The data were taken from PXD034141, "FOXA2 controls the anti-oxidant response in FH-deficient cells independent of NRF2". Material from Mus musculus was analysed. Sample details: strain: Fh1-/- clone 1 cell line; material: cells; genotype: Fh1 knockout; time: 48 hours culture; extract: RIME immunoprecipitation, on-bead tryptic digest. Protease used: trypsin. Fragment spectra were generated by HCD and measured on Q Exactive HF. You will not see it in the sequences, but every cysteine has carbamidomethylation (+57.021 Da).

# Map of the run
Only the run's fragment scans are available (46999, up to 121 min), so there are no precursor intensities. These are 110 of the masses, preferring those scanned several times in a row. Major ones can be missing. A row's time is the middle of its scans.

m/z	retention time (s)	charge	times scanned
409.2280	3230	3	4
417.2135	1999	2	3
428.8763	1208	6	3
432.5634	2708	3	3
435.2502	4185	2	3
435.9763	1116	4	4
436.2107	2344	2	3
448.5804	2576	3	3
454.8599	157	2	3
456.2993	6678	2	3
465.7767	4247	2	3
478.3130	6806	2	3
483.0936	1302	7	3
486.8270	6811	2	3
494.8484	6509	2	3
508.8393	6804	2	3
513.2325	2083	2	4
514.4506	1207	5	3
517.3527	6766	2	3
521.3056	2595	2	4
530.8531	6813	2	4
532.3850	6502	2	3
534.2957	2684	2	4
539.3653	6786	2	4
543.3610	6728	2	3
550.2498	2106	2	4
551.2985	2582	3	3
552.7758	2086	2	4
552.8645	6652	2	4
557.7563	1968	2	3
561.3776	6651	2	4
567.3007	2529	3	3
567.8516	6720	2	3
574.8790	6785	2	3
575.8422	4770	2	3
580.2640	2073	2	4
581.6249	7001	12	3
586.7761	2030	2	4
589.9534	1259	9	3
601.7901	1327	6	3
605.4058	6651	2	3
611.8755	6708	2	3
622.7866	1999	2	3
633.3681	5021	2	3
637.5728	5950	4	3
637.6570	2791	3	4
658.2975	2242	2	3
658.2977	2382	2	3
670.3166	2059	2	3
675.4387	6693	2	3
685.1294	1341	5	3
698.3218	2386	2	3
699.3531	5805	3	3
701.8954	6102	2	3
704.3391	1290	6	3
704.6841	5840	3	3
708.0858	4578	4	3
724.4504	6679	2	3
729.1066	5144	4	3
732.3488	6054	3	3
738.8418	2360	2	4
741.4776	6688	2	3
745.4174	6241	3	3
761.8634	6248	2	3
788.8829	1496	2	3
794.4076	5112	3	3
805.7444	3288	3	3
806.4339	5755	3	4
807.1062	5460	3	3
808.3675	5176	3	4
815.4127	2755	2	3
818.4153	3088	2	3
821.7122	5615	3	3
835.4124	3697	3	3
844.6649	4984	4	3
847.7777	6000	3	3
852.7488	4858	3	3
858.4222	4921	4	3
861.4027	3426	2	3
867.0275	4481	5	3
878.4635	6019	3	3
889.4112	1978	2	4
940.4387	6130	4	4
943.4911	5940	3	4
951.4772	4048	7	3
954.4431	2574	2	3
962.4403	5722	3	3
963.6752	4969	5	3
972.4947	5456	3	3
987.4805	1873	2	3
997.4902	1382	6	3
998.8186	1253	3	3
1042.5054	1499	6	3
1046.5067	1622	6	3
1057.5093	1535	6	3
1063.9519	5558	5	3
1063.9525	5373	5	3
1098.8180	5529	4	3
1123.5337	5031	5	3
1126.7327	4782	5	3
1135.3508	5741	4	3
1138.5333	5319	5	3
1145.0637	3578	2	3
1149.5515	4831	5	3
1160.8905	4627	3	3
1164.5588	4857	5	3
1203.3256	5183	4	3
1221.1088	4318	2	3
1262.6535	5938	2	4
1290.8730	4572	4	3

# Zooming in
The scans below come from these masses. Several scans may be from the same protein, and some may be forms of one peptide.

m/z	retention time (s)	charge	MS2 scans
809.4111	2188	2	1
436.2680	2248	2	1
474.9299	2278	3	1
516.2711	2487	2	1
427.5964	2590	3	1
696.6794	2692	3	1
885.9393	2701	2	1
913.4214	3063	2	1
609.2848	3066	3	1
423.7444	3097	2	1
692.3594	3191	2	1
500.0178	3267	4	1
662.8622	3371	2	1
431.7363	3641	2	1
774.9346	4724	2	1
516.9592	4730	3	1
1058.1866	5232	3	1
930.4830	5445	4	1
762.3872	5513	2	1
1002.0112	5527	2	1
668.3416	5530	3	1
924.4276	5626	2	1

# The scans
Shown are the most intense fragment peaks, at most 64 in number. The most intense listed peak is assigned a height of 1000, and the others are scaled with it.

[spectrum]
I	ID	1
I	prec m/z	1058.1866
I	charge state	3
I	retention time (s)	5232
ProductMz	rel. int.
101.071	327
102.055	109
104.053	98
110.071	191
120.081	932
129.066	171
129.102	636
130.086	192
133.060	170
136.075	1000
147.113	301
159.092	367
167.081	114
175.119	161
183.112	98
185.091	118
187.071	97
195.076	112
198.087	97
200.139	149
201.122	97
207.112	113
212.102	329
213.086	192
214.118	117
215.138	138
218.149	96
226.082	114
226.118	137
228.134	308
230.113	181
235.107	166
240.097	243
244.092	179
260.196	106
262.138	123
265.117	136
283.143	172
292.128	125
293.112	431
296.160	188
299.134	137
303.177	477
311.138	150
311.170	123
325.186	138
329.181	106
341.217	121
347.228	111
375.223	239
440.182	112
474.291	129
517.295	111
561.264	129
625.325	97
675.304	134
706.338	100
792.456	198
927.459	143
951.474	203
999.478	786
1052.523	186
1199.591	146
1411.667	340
Annotation:
| m/z | ion |
|---|---|
| 147.11 | y1 |
| 262.14 | y2 |
| 375.22 | y3 |
| 474.29 | y4 |
| 951.47 | y8 |
| 1052.52 | y9 |
| 1199.59 | y10 |
| 1411.67 | y12 |
| 706.34 | y12 2+ |
| 230.11 | b2 |
| 129.10 | y1-H2O |
| 130.09 | y1-NH3 |
| 212.10 | b2-H2O |
| 213.09 | b2-NH3 |
| 299.13 | b3-H2O |
| 625.33 | b6-H2O |
| 311.17 | int(QSI-H2O) |
| 329.18 | int(QSI) |
| 101.07 | Q immonium |
| 102.06 | E immonium |
| 120.08 | F immonium |
| 136.08 | Y immonium |
| 159.09 | W immonium |
Sequence: TQSINVLSGVWVAYENPDFTGEQYVLDK
ID confidence: high
Close rivals: none

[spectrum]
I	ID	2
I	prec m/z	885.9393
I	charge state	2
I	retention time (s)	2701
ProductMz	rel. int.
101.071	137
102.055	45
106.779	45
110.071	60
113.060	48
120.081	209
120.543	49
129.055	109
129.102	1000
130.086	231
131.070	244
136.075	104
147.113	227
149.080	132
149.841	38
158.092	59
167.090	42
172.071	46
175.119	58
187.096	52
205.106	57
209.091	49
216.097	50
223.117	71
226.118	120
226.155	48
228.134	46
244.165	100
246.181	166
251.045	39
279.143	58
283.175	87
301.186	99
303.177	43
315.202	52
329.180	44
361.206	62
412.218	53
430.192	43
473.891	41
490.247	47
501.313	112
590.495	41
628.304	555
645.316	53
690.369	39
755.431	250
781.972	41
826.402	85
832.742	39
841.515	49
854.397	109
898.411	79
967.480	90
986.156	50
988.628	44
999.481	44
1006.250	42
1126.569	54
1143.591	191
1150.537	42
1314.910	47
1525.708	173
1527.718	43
Annotation:
| m/z | ion |
|---|---|
| 147.11 | y1 |
| 246.18 | y2 |
| 361.21 | y3 |
| 490.25 | y4 |
| 690.37 | y6 |
| 1143.59 | y10 |
| 628.30 | b5 |
| 854.40 | b7 |
| 967.48 | b8 |
| 1525.71 | b13 |
| 129.10 | y1-H2O |
| 130.09 | y1-NH3 |
| 1126.57 | y10-NH3 |
| 1150.54 | b10-H2O |
| 826.40 | a7 |
| 102.06 | E immonium |
Sequence: NRIEDPEINSIEDVK
ID confidence: high
Close rivals: none

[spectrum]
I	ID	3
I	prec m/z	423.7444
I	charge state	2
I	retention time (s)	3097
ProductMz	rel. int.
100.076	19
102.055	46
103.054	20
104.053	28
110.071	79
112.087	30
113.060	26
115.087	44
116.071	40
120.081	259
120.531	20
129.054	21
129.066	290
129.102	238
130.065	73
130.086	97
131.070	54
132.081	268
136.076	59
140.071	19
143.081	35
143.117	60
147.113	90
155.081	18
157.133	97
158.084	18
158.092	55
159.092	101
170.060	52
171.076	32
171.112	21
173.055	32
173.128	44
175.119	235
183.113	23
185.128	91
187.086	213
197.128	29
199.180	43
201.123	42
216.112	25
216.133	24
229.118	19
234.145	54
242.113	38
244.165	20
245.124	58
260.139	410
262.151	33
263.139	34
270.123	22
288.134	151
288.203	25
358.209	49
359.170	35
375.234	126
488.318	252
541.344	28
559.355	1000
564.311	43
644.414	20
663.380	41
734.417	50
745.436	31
Annotation:
| m/z | ion |
|---|---|
| 175.12 | y1 |
| 262.15 | y2 |
| 375.23 | y3 |
| 488.32 | y4 |
| 559.36 | y5 |
| 745.44 | y6 |
| 288.13 | b2 |
| 359.17 | b3 |
| 158.09 | y1-NH3 |
| 245.12 | y2-NH3 |
| 358.21 | y3-NH3 |
| 541.34 | y5-H2O |
| 270.12 | b2-H2O |
| 260.14 | a2 |
| 157.13 | int(AL-CO) |
| 173.13 | int(LS-CO) |
| 183.11 | int(LS-H2O) |
| 185.13 | int(AL) |
| 201.12 | int(LS) |
| 112.09 | R-NH3 immonium |
| 159.09 | W immonium |
Sequence: TWALLSR
ID confidence: very high
Close rivals: none

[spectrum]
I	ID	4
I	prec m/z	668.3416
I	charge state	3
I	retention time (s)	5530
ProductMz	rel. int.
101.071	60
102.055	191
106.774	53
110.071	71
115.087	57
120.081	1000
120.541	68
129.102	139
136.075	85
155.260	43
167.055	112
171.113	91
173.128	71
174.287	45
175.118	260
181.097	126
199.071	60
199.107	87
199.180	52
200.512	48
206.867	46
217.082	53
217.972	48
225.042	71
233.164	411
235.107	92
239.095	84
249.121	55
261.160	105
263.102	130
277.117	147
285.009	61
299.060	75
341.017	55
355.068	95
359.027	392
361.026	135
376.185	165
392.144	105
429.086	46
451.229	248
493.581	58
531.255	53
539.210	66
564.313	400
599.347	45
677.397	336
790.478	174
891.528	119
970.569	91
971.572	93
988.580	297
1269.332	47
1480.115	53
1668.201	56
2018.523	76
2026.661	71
Annotation:
| m/z | ion |
|---|---|
| 175.12 | y1 |
| 451.23 | y3 |
| 564.31 | y4 |
| 677.40 | y5 |
| 790.48 | y6 |
| 891.53 | y7 |
| 988.58 | y8 |
| 261.16 | b2 |
| 376.19 | b3 |
| 970.57 | y8-H2O |
| 233.16 | a2 |
| 171.11 | int(PT-CO) |
| 181.10 | int(PT-H2O) |
| 199.07 | int(SE-H2O) |
| 199.11 | int(PT) |
| 217.08 | int(SE) |
| 235.11 | int(FS) |
| 249.12 | int(FE-CO) |
| 263.10 | int(DF) |
| 277.12 | int(FE) |
| 392.14 | int(DFE) |
| 539.21 | int(DFEF) |
| 102.06 | E immonium |
| 120.08 | F immonium |
| 971.57 | y8-H2O iso1 |
Sequence: FIDFEFSEPTIILFER
ID confidence: very high
Close rivals: none

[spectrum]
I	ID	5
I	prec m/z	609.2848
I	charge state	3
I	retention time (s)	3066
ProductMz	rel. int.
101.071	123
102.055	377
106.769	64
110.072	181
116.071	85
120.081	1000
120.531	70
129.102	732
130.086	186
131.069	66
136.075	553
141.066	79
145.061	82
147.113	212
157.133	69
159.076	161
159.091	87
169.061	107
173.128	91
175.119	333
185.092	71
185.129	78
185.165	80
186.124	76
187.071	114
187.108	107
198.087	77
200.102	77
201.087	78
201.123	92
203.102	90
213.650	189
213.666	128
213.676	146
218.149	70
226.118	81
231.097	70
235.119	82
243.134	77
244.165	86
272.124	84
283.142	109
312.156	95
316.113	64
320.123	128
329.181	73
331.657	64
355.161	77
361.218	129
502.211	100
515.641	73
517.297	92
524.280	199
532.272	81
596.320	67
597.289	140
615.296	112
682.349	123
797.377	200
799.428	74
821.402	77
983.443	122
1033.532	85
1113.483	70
Annotation:
| m/z | ion |
|---|---|
| 175.12 | y1 |
| 361.22 | y3 |
| 524.28 | y4 |
| 682.35 | y6 |
| 797.38 | y7 |
| 983.44 | y9 |
| 231.10 | b2 |
| 502.21 | b5 |
| 615.30 | b6 |
| 355.16 | b4-H2O |
| 597.29 | b6-H2O |
| 203.10 | a2 |
| 272.12 | int(EAA) |
| 316.11 | int(EGE) |
| 102.06 | E immonium |
| 136.08 | Y immonium |
Sequence: TEAAEIVEGEDSAYSVR
ID confidence: very high
Close rivals: none

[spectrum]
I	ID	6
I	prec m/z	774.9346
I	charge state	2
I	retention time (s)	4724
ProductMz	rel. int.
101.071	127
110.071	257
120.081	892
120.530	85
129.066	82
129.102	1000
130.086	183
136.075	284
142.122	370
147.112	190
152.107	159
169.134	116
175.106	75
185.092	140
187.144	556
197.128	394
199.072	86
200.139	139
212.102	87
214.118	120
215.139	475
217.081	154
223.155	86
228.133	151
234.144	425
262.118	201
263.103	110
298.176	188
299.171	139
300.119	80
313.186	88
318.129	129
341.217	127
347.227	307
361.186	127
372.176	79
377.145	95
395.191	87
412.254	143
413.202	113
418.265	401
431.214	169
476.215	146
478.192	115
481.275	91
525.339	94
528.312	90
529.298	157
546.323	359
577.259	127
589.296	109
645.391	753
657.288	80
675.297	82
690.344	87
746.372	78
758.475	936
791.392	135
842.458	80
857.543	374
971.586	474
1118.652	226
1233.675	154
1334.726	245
Annotation:
| m/z | ion |
|---|---|
| 147.11 | y1 |
| 234.14 | y2 |
| 347.23 | y3 |
| 418.27 | y4 |
| 546.32 | y5 |
| 645.39 | y6 |
| 758.48 | y7 |
| 857.54 | y8 |
| 971.59 | y9 |
| 1118.65 | y10 |
| 1233.68 | y11 |
| 1334.73 | y12 |
| 215.14 | b2 |
| 431.21 | b4 |
| 791.39 | b7 |
| 129.10 | y1-H2O |
| 130.09 | y1-NH3 |
| 528.31 | y5-H2O |
| 529.30 | y5-NH3 |
| 197.13 | b2-H2O |
| 298.18 | b3-H2O |
| 413.20 | b4-H2O |
| 675.30 | b6-NH3 |
| 187.14 | a2 |
| 199.07 | int(TD-H2O) |
| 200.14 | int(VQ-CO) |
| 214.12 | int(NV) |
| 217.08 | int(TD) |
| 228.13 | int(VQ) |
| 262.12 | int(FN) |
| 263.10 | int(DF) |
| 299.17 | int(VQA) |
| 300.12 | int(TTD-H2O) |
| 313.19 | int(QAL) |
| 318.13 | int(TTD) |
| 341.22 | int(IVQ) |
| 361.19 | int(FNV) |
| 377.15 | int(DFN) |
| 412.25 | int(IVQA) |
| 476.22 | int(DFNV) |
| 478.19 | int(TDFN) |
| 101.07 | Q immonium |
| 120.08 | F immonium |
Sequence: LTTDFNVIVQALSK
ID confidence: very high
Close rivals: none

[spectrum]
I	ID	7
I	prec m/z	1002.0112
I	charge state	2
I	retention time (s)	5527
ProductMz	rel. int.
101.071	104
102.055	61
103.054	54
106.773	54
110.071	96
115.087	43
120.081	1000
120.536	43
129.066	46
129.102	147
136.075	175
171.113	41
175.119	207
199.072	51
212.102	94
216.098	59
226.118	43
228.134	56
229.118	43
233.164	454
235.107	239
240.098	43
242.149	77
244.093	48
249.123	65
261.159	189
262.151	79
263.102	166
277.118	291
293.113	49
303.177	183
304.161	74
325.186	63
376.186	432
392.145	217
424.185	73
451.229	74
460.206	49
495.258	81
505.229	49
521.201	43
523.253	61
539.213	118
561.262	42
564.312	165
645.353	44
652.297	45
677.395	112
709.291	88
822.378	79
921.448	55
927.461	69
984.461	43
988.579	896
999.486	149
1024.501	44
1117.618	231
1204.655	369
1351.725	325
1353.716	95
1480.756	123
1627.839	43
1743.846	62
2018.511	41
The same neutral mass as scan 4, at another charge and at about the same time. The peaks in common include that scan's b2, b3, y1, y3, y4, y5 and y8.
Annotation:
| m/z | ion |
|---|---|
| 175.12 | y1 |
| 304.16 | y2 |
| 451.23 | y3 |
| 564.31 | y4 |
| 677.40 | y5 |
| 988.58 | y8 |
| 1117.62 | y9 |
| 1204.66 | y10 |
| 1351.73 | y11 |
| 1480.76 | y12 |
| 1627.84 | y13 |
| 261.16 | b2 |
| 376.19 | b3 |
| 523.25 | b4 |
| 652.30 | b5 |
| 233.16 | a2 |
| 495.26 | a4 |
| 229.12 | int(ID) |
| 235.11 | int(FS) |
| 249.12 | int(FE-CO) |
| 263.10 | int(DF) |
| 277.12 | int(FE) |
| 392.15 | int(DFE) |
| 424.19 | int(FEF) |
| 505.23 | int(IDFE) |
| 539.21 | int(DFEF) |
| 102.06 | E immonium |
| 120.08 | F immonium |
Sequence: FIDFEFSEPTIILFER
ID confidence: very high
Close rivals: none

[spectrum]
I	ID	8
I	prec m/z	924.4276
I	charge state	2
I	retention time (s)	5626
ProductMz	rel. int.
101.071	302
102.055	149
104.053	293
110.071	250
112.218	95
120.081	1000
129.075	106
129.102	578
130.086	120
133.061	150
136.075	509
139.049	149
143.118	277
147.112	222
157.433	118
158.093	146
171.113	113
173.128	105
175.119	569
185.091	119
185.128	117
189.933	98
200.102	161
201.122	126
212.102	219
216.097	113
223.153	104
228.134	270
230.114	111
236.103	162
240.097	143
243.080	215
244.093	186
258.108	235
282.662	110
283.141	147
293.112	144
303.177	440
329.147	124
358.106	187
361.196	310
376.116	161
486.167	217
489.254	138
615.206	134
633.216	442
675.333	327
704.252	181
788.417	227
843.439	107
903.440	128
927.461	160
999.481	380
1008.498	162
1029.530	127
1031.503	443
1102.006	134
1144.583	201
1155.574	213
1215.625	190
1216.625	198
Annotation:
| m/z | ion |
|---|---|
| 175.12 | y1 |
| 361.20 | y2 |
| 489.25 | y3 |
| 675.33 | y4 |
| 788.42 | y5 |
| 903.44 | y6 |
| 1031.50 | y7 |
| 1144.58 | y8 |
| 1215.63 | y9 |
| 376.12 | b3 |
| 633.22 | b5 |
| 704.25 | b6 |
| 158.09 | y1-NH3 |
| 243.08 | b2-H2O |
| 358.11 | b3-H2O |
| 486.17 | b4-H2O |
| 615.21 | b5-H2O |
| 329.15 | int(QEA) |
| 101.07 | Q immonium |
| 102.06 | E immonium |
| 104.05 | M immonium |
| 1216.63 | y9 iso1 |
Sequence: [Formyl]-MTDQEAIQDLWQWR
ID confidence: high
Close rivals: none

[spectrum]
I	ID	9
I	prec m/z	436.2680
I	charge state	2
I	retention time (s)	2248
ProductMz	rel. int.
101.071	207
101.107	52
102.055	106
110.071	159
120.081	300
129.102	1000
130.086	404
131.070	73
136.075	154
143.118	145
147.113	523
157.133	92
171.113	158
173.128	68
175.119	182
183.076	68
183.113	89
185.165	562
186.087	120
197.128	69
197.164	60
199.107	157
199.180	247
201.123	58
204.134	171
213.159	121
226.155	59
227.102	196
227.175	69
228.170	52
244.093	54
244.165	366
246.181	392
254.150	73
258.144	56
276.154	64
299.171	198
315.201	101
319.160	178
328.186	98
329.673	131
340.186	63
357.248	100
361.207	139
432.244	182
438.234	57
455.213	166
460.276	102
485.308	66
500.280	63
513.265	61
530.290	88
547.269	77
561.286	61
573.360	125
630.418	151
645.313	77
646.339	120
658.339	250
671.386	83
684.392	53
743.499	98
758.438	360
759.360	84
Annotation:
| m/z | ion |
|---|---|
| 147.11 | y1 |
| 246.18 | y2 |
| 361.21 | y3 |
| 460.28 | y4 |
| 573.36 | y5 |
| 758.44 | y7 |
| 171.11 | b2 |
| 299.17 | b3 |
| 129.10 | y1-H2O |
| 130.09 | y1-NH3 |
| 228.17 | y2-H2O |
| 684.39 | y6-NH3 |
| 143.12 | a2 |
| 328.19 | int(LVD) |
| 101.07 | Q immonium |
| 101.11 | K immonium |
Sequence: IGQLVDVK
ID confidence: high
Close rivals: none

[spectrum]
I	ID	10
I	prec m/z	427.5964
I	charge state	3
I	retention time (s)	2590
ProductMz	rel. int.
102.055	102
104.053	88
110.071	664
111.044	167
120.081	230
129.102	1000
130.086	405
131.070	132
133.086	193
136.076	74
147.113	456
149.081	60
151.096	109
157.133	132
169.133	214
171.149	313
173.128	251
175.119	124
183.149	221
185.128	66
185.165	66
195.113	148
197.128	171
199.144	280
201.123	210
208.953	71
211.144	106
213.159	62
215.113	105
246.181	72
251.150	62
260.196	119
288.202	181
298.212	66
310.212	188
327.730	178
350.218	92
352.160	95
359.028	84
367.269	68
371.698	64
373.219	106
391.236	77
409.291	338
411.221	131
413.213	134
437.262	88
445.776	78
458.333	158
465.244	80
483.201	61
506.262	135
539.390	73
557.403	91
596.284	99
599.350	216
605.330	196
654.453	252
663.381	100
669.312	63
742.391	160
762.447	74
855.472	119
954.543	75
Annotation:
| m/z | ion |
|---|---|
| 147.11 | y1 |
| 260.20 | y2 |
| 391.24 | y3 |
| 506.26 | y4 |
| 605.33 | y5 |
| 742.39 | y6 |
| 371.70 | y6 2+ |
| 855.47 | y7 |
| 954.54 | y8 |
| 539.39 | b5 |
| 445.78 | b8 2+ |
| 129.10 | y1-H2O |
| 130.09 | y1-NH3 |
| 211.14 | b2-NH3 |
| 310.21 | b3-NH3 |
| 437.26 | b8-NH3 2+ |
| 298.21 | int(VVV) |
| 350.22 | int(VLH) |
| 352.16 | int(HVD) |
| 465.24 | int(LHVD) |
| 483.20 | int(HVDM) |
| 104.05 | M immonium |
| 110.07 | H immonium |
Sequence: KVVVLHVDMLK
ID confidence: very high
Close rivals: none

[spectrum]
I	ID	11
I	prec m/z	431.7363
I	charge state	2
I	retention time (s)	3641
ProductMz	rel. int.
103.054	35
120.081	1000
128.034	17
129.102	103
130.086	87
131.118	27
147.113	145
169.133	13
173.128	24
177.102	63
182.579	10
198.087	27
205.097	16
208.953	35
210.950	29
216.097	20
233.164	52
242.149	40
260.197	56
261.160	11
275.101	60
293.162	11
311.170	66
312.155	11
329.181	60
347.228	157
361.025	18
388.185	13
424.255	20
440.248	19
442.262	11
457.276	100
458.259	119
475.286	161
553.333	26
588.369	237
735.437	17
Annotation:
| m/z | ion |
|---|---|
| 147.11 | y1 |
| 260.20 | y2 |
| 475.29 | y4 |
| 588.37 | y5 |
| 275.10 | b2 |
| 388.19 | b3 |
| 129.10 | y1-H2O |
| 130.09 | y1-NH3 |
| 457.28 | y4-H2O |
| 458.26 | y4-NH3 |
| 311.17 | int(ISQ-H2O) |
| 329.18 | int(ISQ) |
| 442.26 | int(ISQL) |
Sequence: [Acetyl]-MTISQLK
ID confidence: low
Close rivals: none

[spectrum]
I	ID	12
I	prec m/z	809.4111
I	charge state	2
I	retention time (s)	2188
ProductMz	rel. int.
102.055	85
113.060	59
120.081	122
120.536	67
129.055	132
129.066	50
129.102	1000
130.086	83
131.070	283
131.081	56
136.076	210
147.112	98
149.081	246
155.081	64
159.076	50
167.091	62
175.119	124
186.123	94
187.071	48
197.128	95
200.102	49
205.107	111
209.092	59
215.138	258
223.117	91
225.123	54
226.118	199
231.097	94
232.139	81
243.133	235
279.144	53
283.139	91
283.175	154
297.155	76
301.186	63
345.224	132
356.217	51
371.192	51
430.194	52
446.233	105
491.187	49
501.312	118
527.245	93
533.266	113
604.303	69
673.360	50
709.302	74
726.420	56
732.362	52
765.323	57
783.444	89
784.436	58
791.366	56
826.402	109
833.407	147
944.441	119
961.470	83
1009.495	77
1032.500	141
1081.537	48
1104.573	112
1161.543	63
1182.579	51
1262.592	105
Annotation:
| m/z | ion |
|---|---|
| 147.11 | y1 |
| 446.23 | y5 |
| 533.27 | y6 |
| 604.30 | y7 |
| 732.36 | y8 |
| 833.41 | y9 |
| 961.47 | y10 |
| 1032.50 | y11 |
| 1161.54 | y12 |
| 1262.59 | y13 |
| 243.13 | b2 |
| 356.22 | b3 |
| 129.10 | y1-H2O |
| 130.09 | y1-NH3 |
| 944.44 | y10-NH3 |
| 225.12 | b2-H2O |
| 102.06 | a1 |
| 215.14 | a2 |
| 430.19 | int(TEAQ) |
Sequence: ELITEAQTQASGAGNK
ID confidence: high
Close rivals: none

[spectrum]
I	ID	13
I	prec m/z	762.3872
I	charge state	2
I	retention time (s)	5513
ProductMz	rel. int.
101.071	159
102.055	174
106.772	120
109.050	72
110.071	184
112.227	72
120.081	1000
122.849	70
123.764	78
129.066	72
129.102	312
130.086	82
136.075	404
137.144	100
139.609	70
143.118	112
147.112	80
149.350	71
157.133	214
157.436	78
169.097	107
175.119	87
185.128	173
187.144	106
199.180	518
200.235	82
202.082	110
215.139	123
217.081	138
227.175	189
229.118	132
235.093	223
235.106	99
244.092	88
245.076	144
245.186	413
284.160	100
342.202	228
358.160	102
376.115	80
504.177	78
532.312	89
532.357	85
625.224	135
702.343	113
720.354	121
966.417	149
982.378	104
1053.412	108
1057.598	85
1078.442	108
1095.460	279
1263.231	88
Annotation:
| m/z | ion |
|---|---|
| 245.19 | y2 |
| 227.18 | b2 |
| 342.20 | b3 |
| 720.35 | b6 |
| 966.42 | b8 |
| 1095.46 | b9 |
| 702.34 | b6-H2O |
| 1078.44 | b9-NH3 |
| 199.18 | a2 |
| 358.16 | int(DEL) |
| 376.12 | int(MDE) |
| 504.18 | int(QMDE) |
| 101.07 | Q immonium |
| 102.06 | E immonium |
| 136.08 | Y immonium |
Sequence: IIDYSQMDELALL
ID confidence: very high
Close rivals: none

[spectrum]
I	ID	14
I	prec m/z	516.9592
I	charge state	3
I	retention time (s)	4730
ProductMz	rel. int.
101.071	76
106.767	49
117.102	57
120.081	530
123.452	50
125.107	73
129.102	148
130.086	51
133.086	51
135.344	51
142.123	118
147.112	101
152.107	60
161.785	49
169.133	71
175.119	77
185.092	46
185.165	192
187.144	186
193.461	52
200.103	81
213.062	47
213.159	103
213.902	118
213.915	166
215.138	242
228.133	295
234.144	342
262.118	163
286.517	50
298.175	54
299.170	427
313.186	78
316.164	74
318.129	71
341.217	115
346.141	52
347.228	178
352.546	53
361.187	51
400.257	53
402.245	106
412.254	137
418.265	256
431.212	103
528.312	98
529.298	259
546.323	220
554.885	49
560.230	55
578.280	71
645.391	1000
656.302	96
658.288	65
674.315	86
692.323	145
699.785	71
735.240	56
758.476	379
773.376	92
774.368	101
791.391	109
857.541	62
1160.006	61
Same neutral mass as scan 6, at another charge and at about the same time. The peaks in common include that scan's y1, y2, y3, y4, y5, y6, y7 and y8.
Annotation:
| m/z | ion |
|---|---|
| 147.11 | y1 |
| 234.14 | y2 |
| 347.23 | y3 |
| 418.27 | y4 |
| 546.32 | y5 |
| 645.39 | y6 |
| 758.48 | y7 |
| 857.54 | y8 |
| 215.14 | b2 |
| 431.21 | b4 |
| 578.28 | b5 |
| 692.32 | b6 |
| 791.39 | b7 |
| 129.10 | y1-H2O |
| 130.09 | y1-NH3 |
| 400.26 | y4-H2O |
| 528.31 | y5-H2O |
| 529.30 | y5-NH3 |
| 298.18 | b3-H2O |
| 674.32 | b6-H2O |
| 773.38 | b7-H2O |
| 774.37 | b7-NH3 |
| 187.14 | a2 |
| 185.17 | int(VI-CO) |
| 200.10 | int(QA) |
| 213.16 | int(VI) |
| 228.13 | int(VQ) |
| 262.12 | int(FN) |
| 299.17 | int(VQA) |
| 313.19 | int(QAL) |
| 318.13 | int(TTD) |
| 341.22 | int(IVQ) |
| 361.19 | int(FNV) |
| 412.25 | int(IVQA) |
| 101.07 | Q immonium |
| 120.08 | F immonium |
Sequence: LTTDFNVIVQALSK
ID confidence: very high
Close rivals: none

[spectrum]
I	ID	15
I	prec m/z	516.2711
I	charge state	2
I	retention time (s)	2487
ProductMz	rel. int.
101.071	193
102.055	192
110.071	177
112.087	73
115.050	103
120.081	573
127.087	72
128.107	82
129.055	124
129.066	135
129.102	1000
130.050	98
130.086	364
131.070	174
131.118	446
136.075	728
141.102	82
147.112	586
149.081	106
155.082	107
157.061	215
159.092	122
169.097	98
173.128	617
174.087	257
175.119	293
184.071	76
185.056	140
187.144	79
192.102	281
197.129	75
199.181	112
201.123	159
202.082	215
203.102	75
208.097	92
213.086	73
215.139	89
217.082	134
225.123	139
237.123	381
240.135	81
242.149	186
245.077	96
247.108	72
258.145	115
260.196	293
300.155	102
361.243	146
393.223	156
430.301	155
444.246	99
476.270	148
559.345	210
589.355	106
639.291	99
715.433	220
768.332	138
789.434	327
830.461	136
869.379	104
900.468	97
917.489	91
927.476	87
Annotation:
| m/z | ion |
|---|---|
| 147.11 | y1 |
| 260.20 | y2 |
| 430.30 | y4 |
| 559.35 | y5 |
| 715.43 | y7 |
| 830.46 | y8 |
| 917.49 | y9 |
| 202.08 | b2 |
| 129.10 | y1-H2O |
| 130.09 | y1-NH3 |
| 900.47 | y9-NH3 |
| 184.07 | b2-H2O |
| 185.06 | b2-NH3 |
| 174.09 | a2 |
| 300.16 | int(EGI) |
| 102.06 | E immonium |
Sequence: NSDGVEGILK
ID confidence: very high
Close rivals: none
Probable second peptide in the scan: YTEMDFAR, 2+, precursor 516.73. Ions: y1 175.12, y3 393.22, y5 639.29, y6 768.33, y7 869.38

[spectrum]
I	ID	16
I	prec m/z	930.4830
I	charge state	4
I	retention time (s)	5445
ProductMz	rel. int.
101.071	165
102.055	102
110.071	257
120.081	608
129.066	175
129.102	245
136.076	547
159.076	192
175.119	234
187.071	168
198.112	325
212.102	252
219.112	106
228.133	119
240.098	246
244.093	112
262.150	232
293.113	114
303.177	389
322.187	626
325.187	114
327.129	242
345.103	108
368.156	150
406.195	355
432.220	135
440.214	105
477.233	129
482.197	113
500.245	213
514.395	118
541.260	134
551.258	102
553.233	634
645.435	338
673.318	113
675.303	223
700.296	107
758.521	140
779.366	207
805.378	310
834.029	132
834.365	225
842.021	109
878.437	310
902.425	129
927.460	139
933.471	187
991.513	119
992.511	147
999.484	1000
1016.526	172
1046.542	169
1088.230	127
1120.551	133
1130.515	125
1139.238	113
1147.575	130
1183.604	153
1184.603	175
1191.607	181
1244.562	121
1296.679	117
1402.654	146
Annotation:
| m/z | ion |
|---|---|
| 175.12 | y1 |
| 322.19 | y2 |
| 219.11 | y3 2+ |
| 805.38 | y7 |
| 933.47 | y8 |
| 673.32 | y12 2+ |
| 1402.65 | y13 |
| 1016.53 | y28 3+ |
| 187.07 | b2 |
| 244.09 | b3 |
| 327.13 | b4-H2O |
| 440.21 | b5-H2O |
| 541.26 | b6-H2O |
| 159.08 | a2 |
| 102.06 | E immonium |
| 120.08 | F immonium |
Sequence: DAGTLTLGFLFRPEGLTSVIDLGPEADKPEAADFR
ID confidence: high
Close rivals: none

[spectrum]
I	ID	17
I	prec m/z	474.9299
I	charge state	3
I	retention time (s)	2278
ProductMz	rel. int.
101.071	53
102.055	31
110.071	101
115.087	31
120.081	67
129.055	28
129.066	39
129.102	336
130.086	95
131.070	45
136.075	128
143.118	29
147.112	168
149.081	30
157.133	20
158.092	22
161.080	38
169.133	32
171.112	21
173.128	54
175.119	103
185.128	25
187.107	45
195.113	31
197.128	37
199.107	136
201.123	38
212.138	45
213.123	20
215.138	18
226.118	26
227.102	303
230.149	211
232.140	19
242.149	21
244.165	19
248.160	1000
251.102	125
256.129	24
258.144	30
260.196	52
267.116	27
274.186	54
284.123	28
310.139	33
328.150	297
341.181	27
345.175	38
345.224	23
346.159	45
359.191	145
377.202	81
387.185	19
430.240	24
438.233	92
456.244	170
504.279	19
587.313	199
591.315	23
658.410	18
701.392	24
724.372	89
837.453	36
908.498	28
Annotation:
| m/z | ion |
|---|---|
| 175.12 | y1 |
| 274.19 | y2 |
| 587.31 | y5 |
| 724.37 | y6 |
| 837.45 | y7 |
| 908.50 | y8 |
| 504.28 | y9 2+ |
| 591.32 | y11 2+ |
| 129.07 | b2 |
| 242.15 | b3 |
| 158.09 | y1-NH3 |
| 101.07 | a2 |
| 102.06 | E immonium |
| 110.07 | H immonium |
Sequence: GAISSVALHPSEVR
ID confidence: very high
Close rivals: none

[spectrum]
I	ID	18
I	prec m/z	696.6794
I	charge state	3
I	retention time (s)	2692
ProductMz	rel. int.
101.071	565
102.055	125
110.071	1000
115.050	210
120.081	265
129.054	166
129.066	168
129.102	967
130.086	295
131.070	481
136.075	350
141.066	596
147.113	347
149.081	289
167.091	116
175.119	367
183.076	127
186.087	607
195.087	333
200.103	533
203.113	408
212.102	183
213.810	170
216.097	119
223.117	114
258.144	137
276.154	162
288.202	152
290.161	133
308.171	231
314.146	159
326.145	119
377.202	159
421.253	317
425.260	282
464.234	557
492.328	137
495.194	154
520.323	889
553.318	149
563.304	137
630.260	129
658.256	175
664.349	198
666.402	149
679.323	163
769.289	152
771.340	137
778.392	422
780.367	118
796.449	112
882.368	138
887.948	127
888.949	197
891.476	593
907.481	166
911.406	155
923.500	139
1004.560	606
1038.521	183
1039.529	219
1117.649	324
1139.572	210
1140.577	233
Annotation:
| m/z | ion |
|---|---|
| 147.11 | y1 |
| 276.15 | y2 |
| 377.20 | y3 |
| 464.23 | y4 |
| 563.30 | y5 |
| 664.35 | y6 |
| 778.39 | y7 |
| 891.48 | y8 |
| 1004.56 | y9 |
| 1117.65 | y10 |
| 887.95 | y15 2+ |
| 115.05 | b2 |
| 186.09 | b3 |
| 314.15 | b4 |
| 129.10 | y1-H2O |
| 130.09 | y1-NH3 |
| 258.14 | y2-H2O |
| 495.19 | int(DQNH) |
| 101.07 | Q immonium |
| 102.06 | E immonium |
| 110.07 | H immonium |
| 136.08 | Y immonium |
Sequence: GGAQYDQNHIILNTVSTEK
ID confidence: very high
Close rivals: none
Probable second peptide in the scan: HGLLVPNNTTDQELQHIR, 3+, precursor 695.70. Ions: y1 175.12, b2 195.09, y2 288.20, b3 308.17, b4 421.25, y3 425.26, b5 520.32, y4 553.32, y5 666.40, y7 923.50, y9 1139.57

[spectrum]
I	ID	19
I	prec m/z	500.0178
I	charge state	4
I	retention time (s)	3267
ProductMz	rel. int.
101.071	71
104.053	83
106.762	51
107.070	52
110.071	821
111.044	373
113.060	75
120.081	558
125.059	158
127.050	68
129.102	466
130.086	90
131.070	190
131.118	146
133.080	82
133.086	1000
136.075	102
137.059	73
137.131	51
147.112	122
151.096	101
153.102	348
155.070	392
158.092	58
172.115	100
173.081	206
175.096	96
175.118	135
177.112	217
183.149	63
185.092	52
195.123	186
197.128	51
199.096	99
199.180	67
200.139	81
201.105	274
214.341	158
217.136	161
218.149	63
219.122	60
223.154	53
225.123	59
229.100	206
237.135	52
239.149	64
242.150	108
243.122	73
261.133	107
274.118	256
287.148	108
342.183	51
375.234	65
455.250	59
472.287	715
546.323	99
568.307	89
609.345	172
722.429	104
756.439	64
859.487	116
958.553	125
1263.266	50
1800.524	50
Annotation:
| m/z | ion |
|---|---|
| 175.12 | y1 |
| 375.23 | y3 |
| 472.29 | y4 |
| 609.35 | y5 |
| 722.43 | y6 |
| 859.49 | y7 |
| 958.55 | y8 |
| 229.10 | b2 |
| 342.18 | b3 |
| 158.09 | y1-NH3 |
| 201.11 | a2 |
| 101.07 | Q immonium |
| 104.05 | M immonium |
| 110.07 | H immonium |
| 120.08 | F immonium |
Sequence: PMIQAFDHVVHLHPLSR
ID confidence: very high
Close rivals: none

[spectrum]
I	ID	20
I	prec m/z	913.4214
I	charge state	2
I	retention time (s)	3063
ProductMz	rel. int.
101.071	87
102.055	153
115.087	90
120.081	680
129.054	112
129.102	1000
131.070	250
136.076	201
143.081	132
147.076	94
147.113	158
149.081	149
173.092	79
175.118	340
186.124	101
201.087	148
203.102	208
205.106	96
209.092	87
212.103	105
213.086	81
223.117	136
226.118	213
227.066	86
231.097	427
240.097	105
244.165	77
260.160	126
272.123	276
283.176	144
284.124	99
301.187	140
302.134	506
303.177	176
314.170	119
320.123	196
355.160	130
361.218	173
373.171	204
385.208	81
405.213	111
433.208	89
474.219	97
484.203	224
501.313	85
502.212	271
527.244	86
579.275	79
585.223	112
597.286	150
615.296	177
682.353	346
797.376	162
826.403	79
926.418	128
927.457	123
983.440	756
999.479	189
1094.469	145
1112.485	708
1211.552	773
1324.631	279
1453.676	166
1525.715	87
Same neutral mass as scan 5, in a different charge state and at about the same time. Shared peaks include scan 5's b2, b5, b6, y1, y3, y6, y7 and y9.
Annotation:
| m/z | ion |
|---|---|
| 175.12 | y1 |
| 361.22 | y3 |
| 682.35 | y6 |
| 797.38 | y7 |
| 926.42 | y8 |
| 983.44 | y9 |
| 1112.49 | y10 |
| 1211.55 | y11 |
| 1324.63 | y12 |
| 1453.68 | y13 |
| 231.10 | b2 |
| 302.13 | b3 |
| 373.17 | b4 |
| 502.21 | b5 |
| 615.30 | b6 |
| 1094.47 | y10-H2O |
| 213.09 | b2-H2O |
| 284.12 | b3-H2O |
| 355.16 | b4-H2O |
| 484.20 | b5-H2O |
| 597.29 | b6-H2O |
| 203.10 | a2 |
| 474.22 | a5 |
| 115.09 | int(AA-CO) |
| 143.08 | int(AA) |
| 173.09 | int(EA-CO) |
| 201.09 | int(EA) |
| 272.12 | int(EAA) |
| 314.17 | int(AEI) |
| 385.21 | int(AAEI) |
| 102.06 | E immonium |
| 136.08 | Y immonium |
Sequence: TEAAEIVEGEDSAYSVR
ID confidence: very high
Close rivals: none

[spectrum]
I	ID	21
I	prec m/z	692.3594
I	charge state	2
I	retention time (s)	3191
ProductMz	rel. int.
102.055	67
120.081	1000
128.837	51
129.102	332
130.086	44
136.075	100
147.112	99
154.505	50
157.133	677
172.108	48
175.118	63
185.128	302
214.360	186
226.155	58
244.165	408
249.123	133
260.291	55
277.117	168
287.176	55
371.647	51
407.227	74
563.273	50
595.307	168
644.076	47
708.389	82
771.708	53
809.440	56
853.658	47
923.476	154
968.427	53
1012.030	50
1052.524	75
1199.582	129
Annotation:
| m/z | ion |
|---|---|
| 147.11 | y1 |
| 244.17 | y2 |
| 407.23 | y3 |
| 595.31 | y5 |
| 708.39 | y6 |
| 809.44 | y7 |
| 923.48 | y8 |
| 1052.52 | y9 |
| 1199.58 | y10 |
| 185.13 | b2 |
| 129.10 | y1-H2O |
| 130.09 | y1-NH3 |
| 226.16 | y2-H2O |
| 157.13 | a2 |
| 249.12 | int(FE-CO) |
| 277.12 | int(FE) |
| 102.06 | E immonium |
| 120.08 | F immonium |
| 136.08 | Y immonium |
Sequence: AIFENTLSTYPK
ID confidence: very high
Close rivals: none

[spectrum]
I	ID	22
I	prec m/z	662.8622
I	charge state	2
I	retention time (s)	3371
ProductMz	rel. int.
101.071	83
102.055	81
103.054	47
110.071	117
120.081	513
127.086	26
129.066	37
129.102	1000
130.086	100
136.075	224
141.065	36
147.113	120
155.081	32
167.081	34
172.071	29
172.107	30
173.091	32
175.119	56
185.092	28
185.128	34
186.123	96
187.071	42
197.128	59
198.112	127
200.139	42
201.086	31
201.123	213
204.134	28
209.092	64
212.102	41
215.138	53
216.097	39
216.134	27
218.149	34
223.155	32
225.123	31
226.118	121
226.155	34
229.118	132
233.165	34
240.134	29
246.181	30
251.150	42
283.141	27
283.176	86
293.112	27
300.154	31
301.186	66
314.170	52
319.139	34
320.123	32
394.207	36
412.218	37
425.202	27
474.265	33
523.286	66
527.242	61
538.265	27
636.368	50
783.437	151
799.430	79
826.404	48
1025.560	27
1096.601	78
Annotation:
| m/z | ion |
|---|---|
| 147.11 | y1 |
| 246.18 | y2 |
| 523.29 | y4 |
| 636.37 | y5 |
| 783.44 | y6 |
| 1025.56 | y7 |
| 1096.60 | y8 |
| 229.12 | b2 |
| 300.15 | b3 |
| 129.10 | y1-H2O |
| 130.09 | y1-NH3 |
| 201.12 | a2 |
| 538.27 | int(FINY) |
| 102.06 | E immonium |
| 120.08 | F immonium |
| 136.08 | Y immonium |
Sequence: VEAK[Glutaryl]FINYVK
ID confidence: high
Close rivals: none

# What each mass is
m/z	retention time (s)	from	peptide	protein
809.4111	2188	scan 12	ELITEAQTQASGAGNK	Nom1
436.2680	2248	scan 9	IGQLVDVK	Pdcd11
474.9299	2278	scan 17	GAISSVALHPSEVR	Wdr76
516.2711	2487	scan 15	NSDGVEGILK	Crybg1
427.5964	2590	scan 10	KVVVLHVDMLK	Pdcd11
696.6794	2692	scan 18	GGAQYDQNHIILNTVSTEK	Crybg1
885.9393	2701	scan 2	NRIEDPEINSIEDVK	Pdcd11
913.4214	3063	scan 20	TEAAEIVEGEDSAYSVR	Flnc
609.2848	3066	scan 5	TEAAEIVEGEDSAYSVR	Flnc
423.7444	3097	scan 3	TWALLSR	Ralgps2
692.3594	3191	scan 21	AIFENTLSTYPK	Pdcd11
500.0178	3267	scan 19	PMIQAFDHVVHLHPLSR	Nol6
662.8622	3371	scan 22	VEAK[Glutaryl]FINYVK	Npm1
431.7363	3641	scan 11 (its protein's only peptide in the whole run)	[Acetyl]-MTISQLK (uncertain)	Znf462 (or a close relative), if the peptide is right (rests on one peptide)
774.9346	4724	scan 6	LTTDFNVIVQALSK	Ssb
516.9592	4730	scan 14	LTTDFNVIVQALSK	Ssb
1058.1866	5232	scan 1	TQSINVLSGVWVAYENPDFTGEQYVLDK	Crybg1
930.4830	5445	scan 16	DAGTLTLGFLFRPEGLTSVIDLGPEADKPEAADFR	Nol6
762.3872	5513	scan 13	IIDYSQMDELALL	Pdcd11
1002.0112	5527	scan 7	FIDFEFSEPTIILFER	Crybg1
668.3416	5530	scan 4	FIDFEFSEPTIILFER	Crybg1
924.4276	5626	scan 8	[Formyl]-MTDQEAIQDLWQWR	Npm1

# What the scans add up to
- Scans 1, 4, 7, 15 and 18: 4 peptides of Crystallin beta-gamma domain containing 1 (Crybg1, A0A0G2JG52). These scans cover residues 1307-1316, 1698-1725, 1838-1853 and 2037-2055 of its 2065 residues.
- Scans 2, 9, 10, 13 and 21: 5 peptides of Protein RRP5 homolog (Pdcd11, Q6NS46). These scans cover residues 421-433, 635-642, 893-903, 1319-1333 and 1773-1784 of its 1862 residues.
- Scans 8 and 22: 2 peptides of Nucleophosmin (Npm1, Q61937). These scans cover residues 262-271 and 276-289 of its 292 residues.
- Scans 16 and 19: 2 peptides of Nucleolar protein 6 (Nol6, Q8R5K4). These scans cover residues 471-487 and 552-586 of its 1152 residues.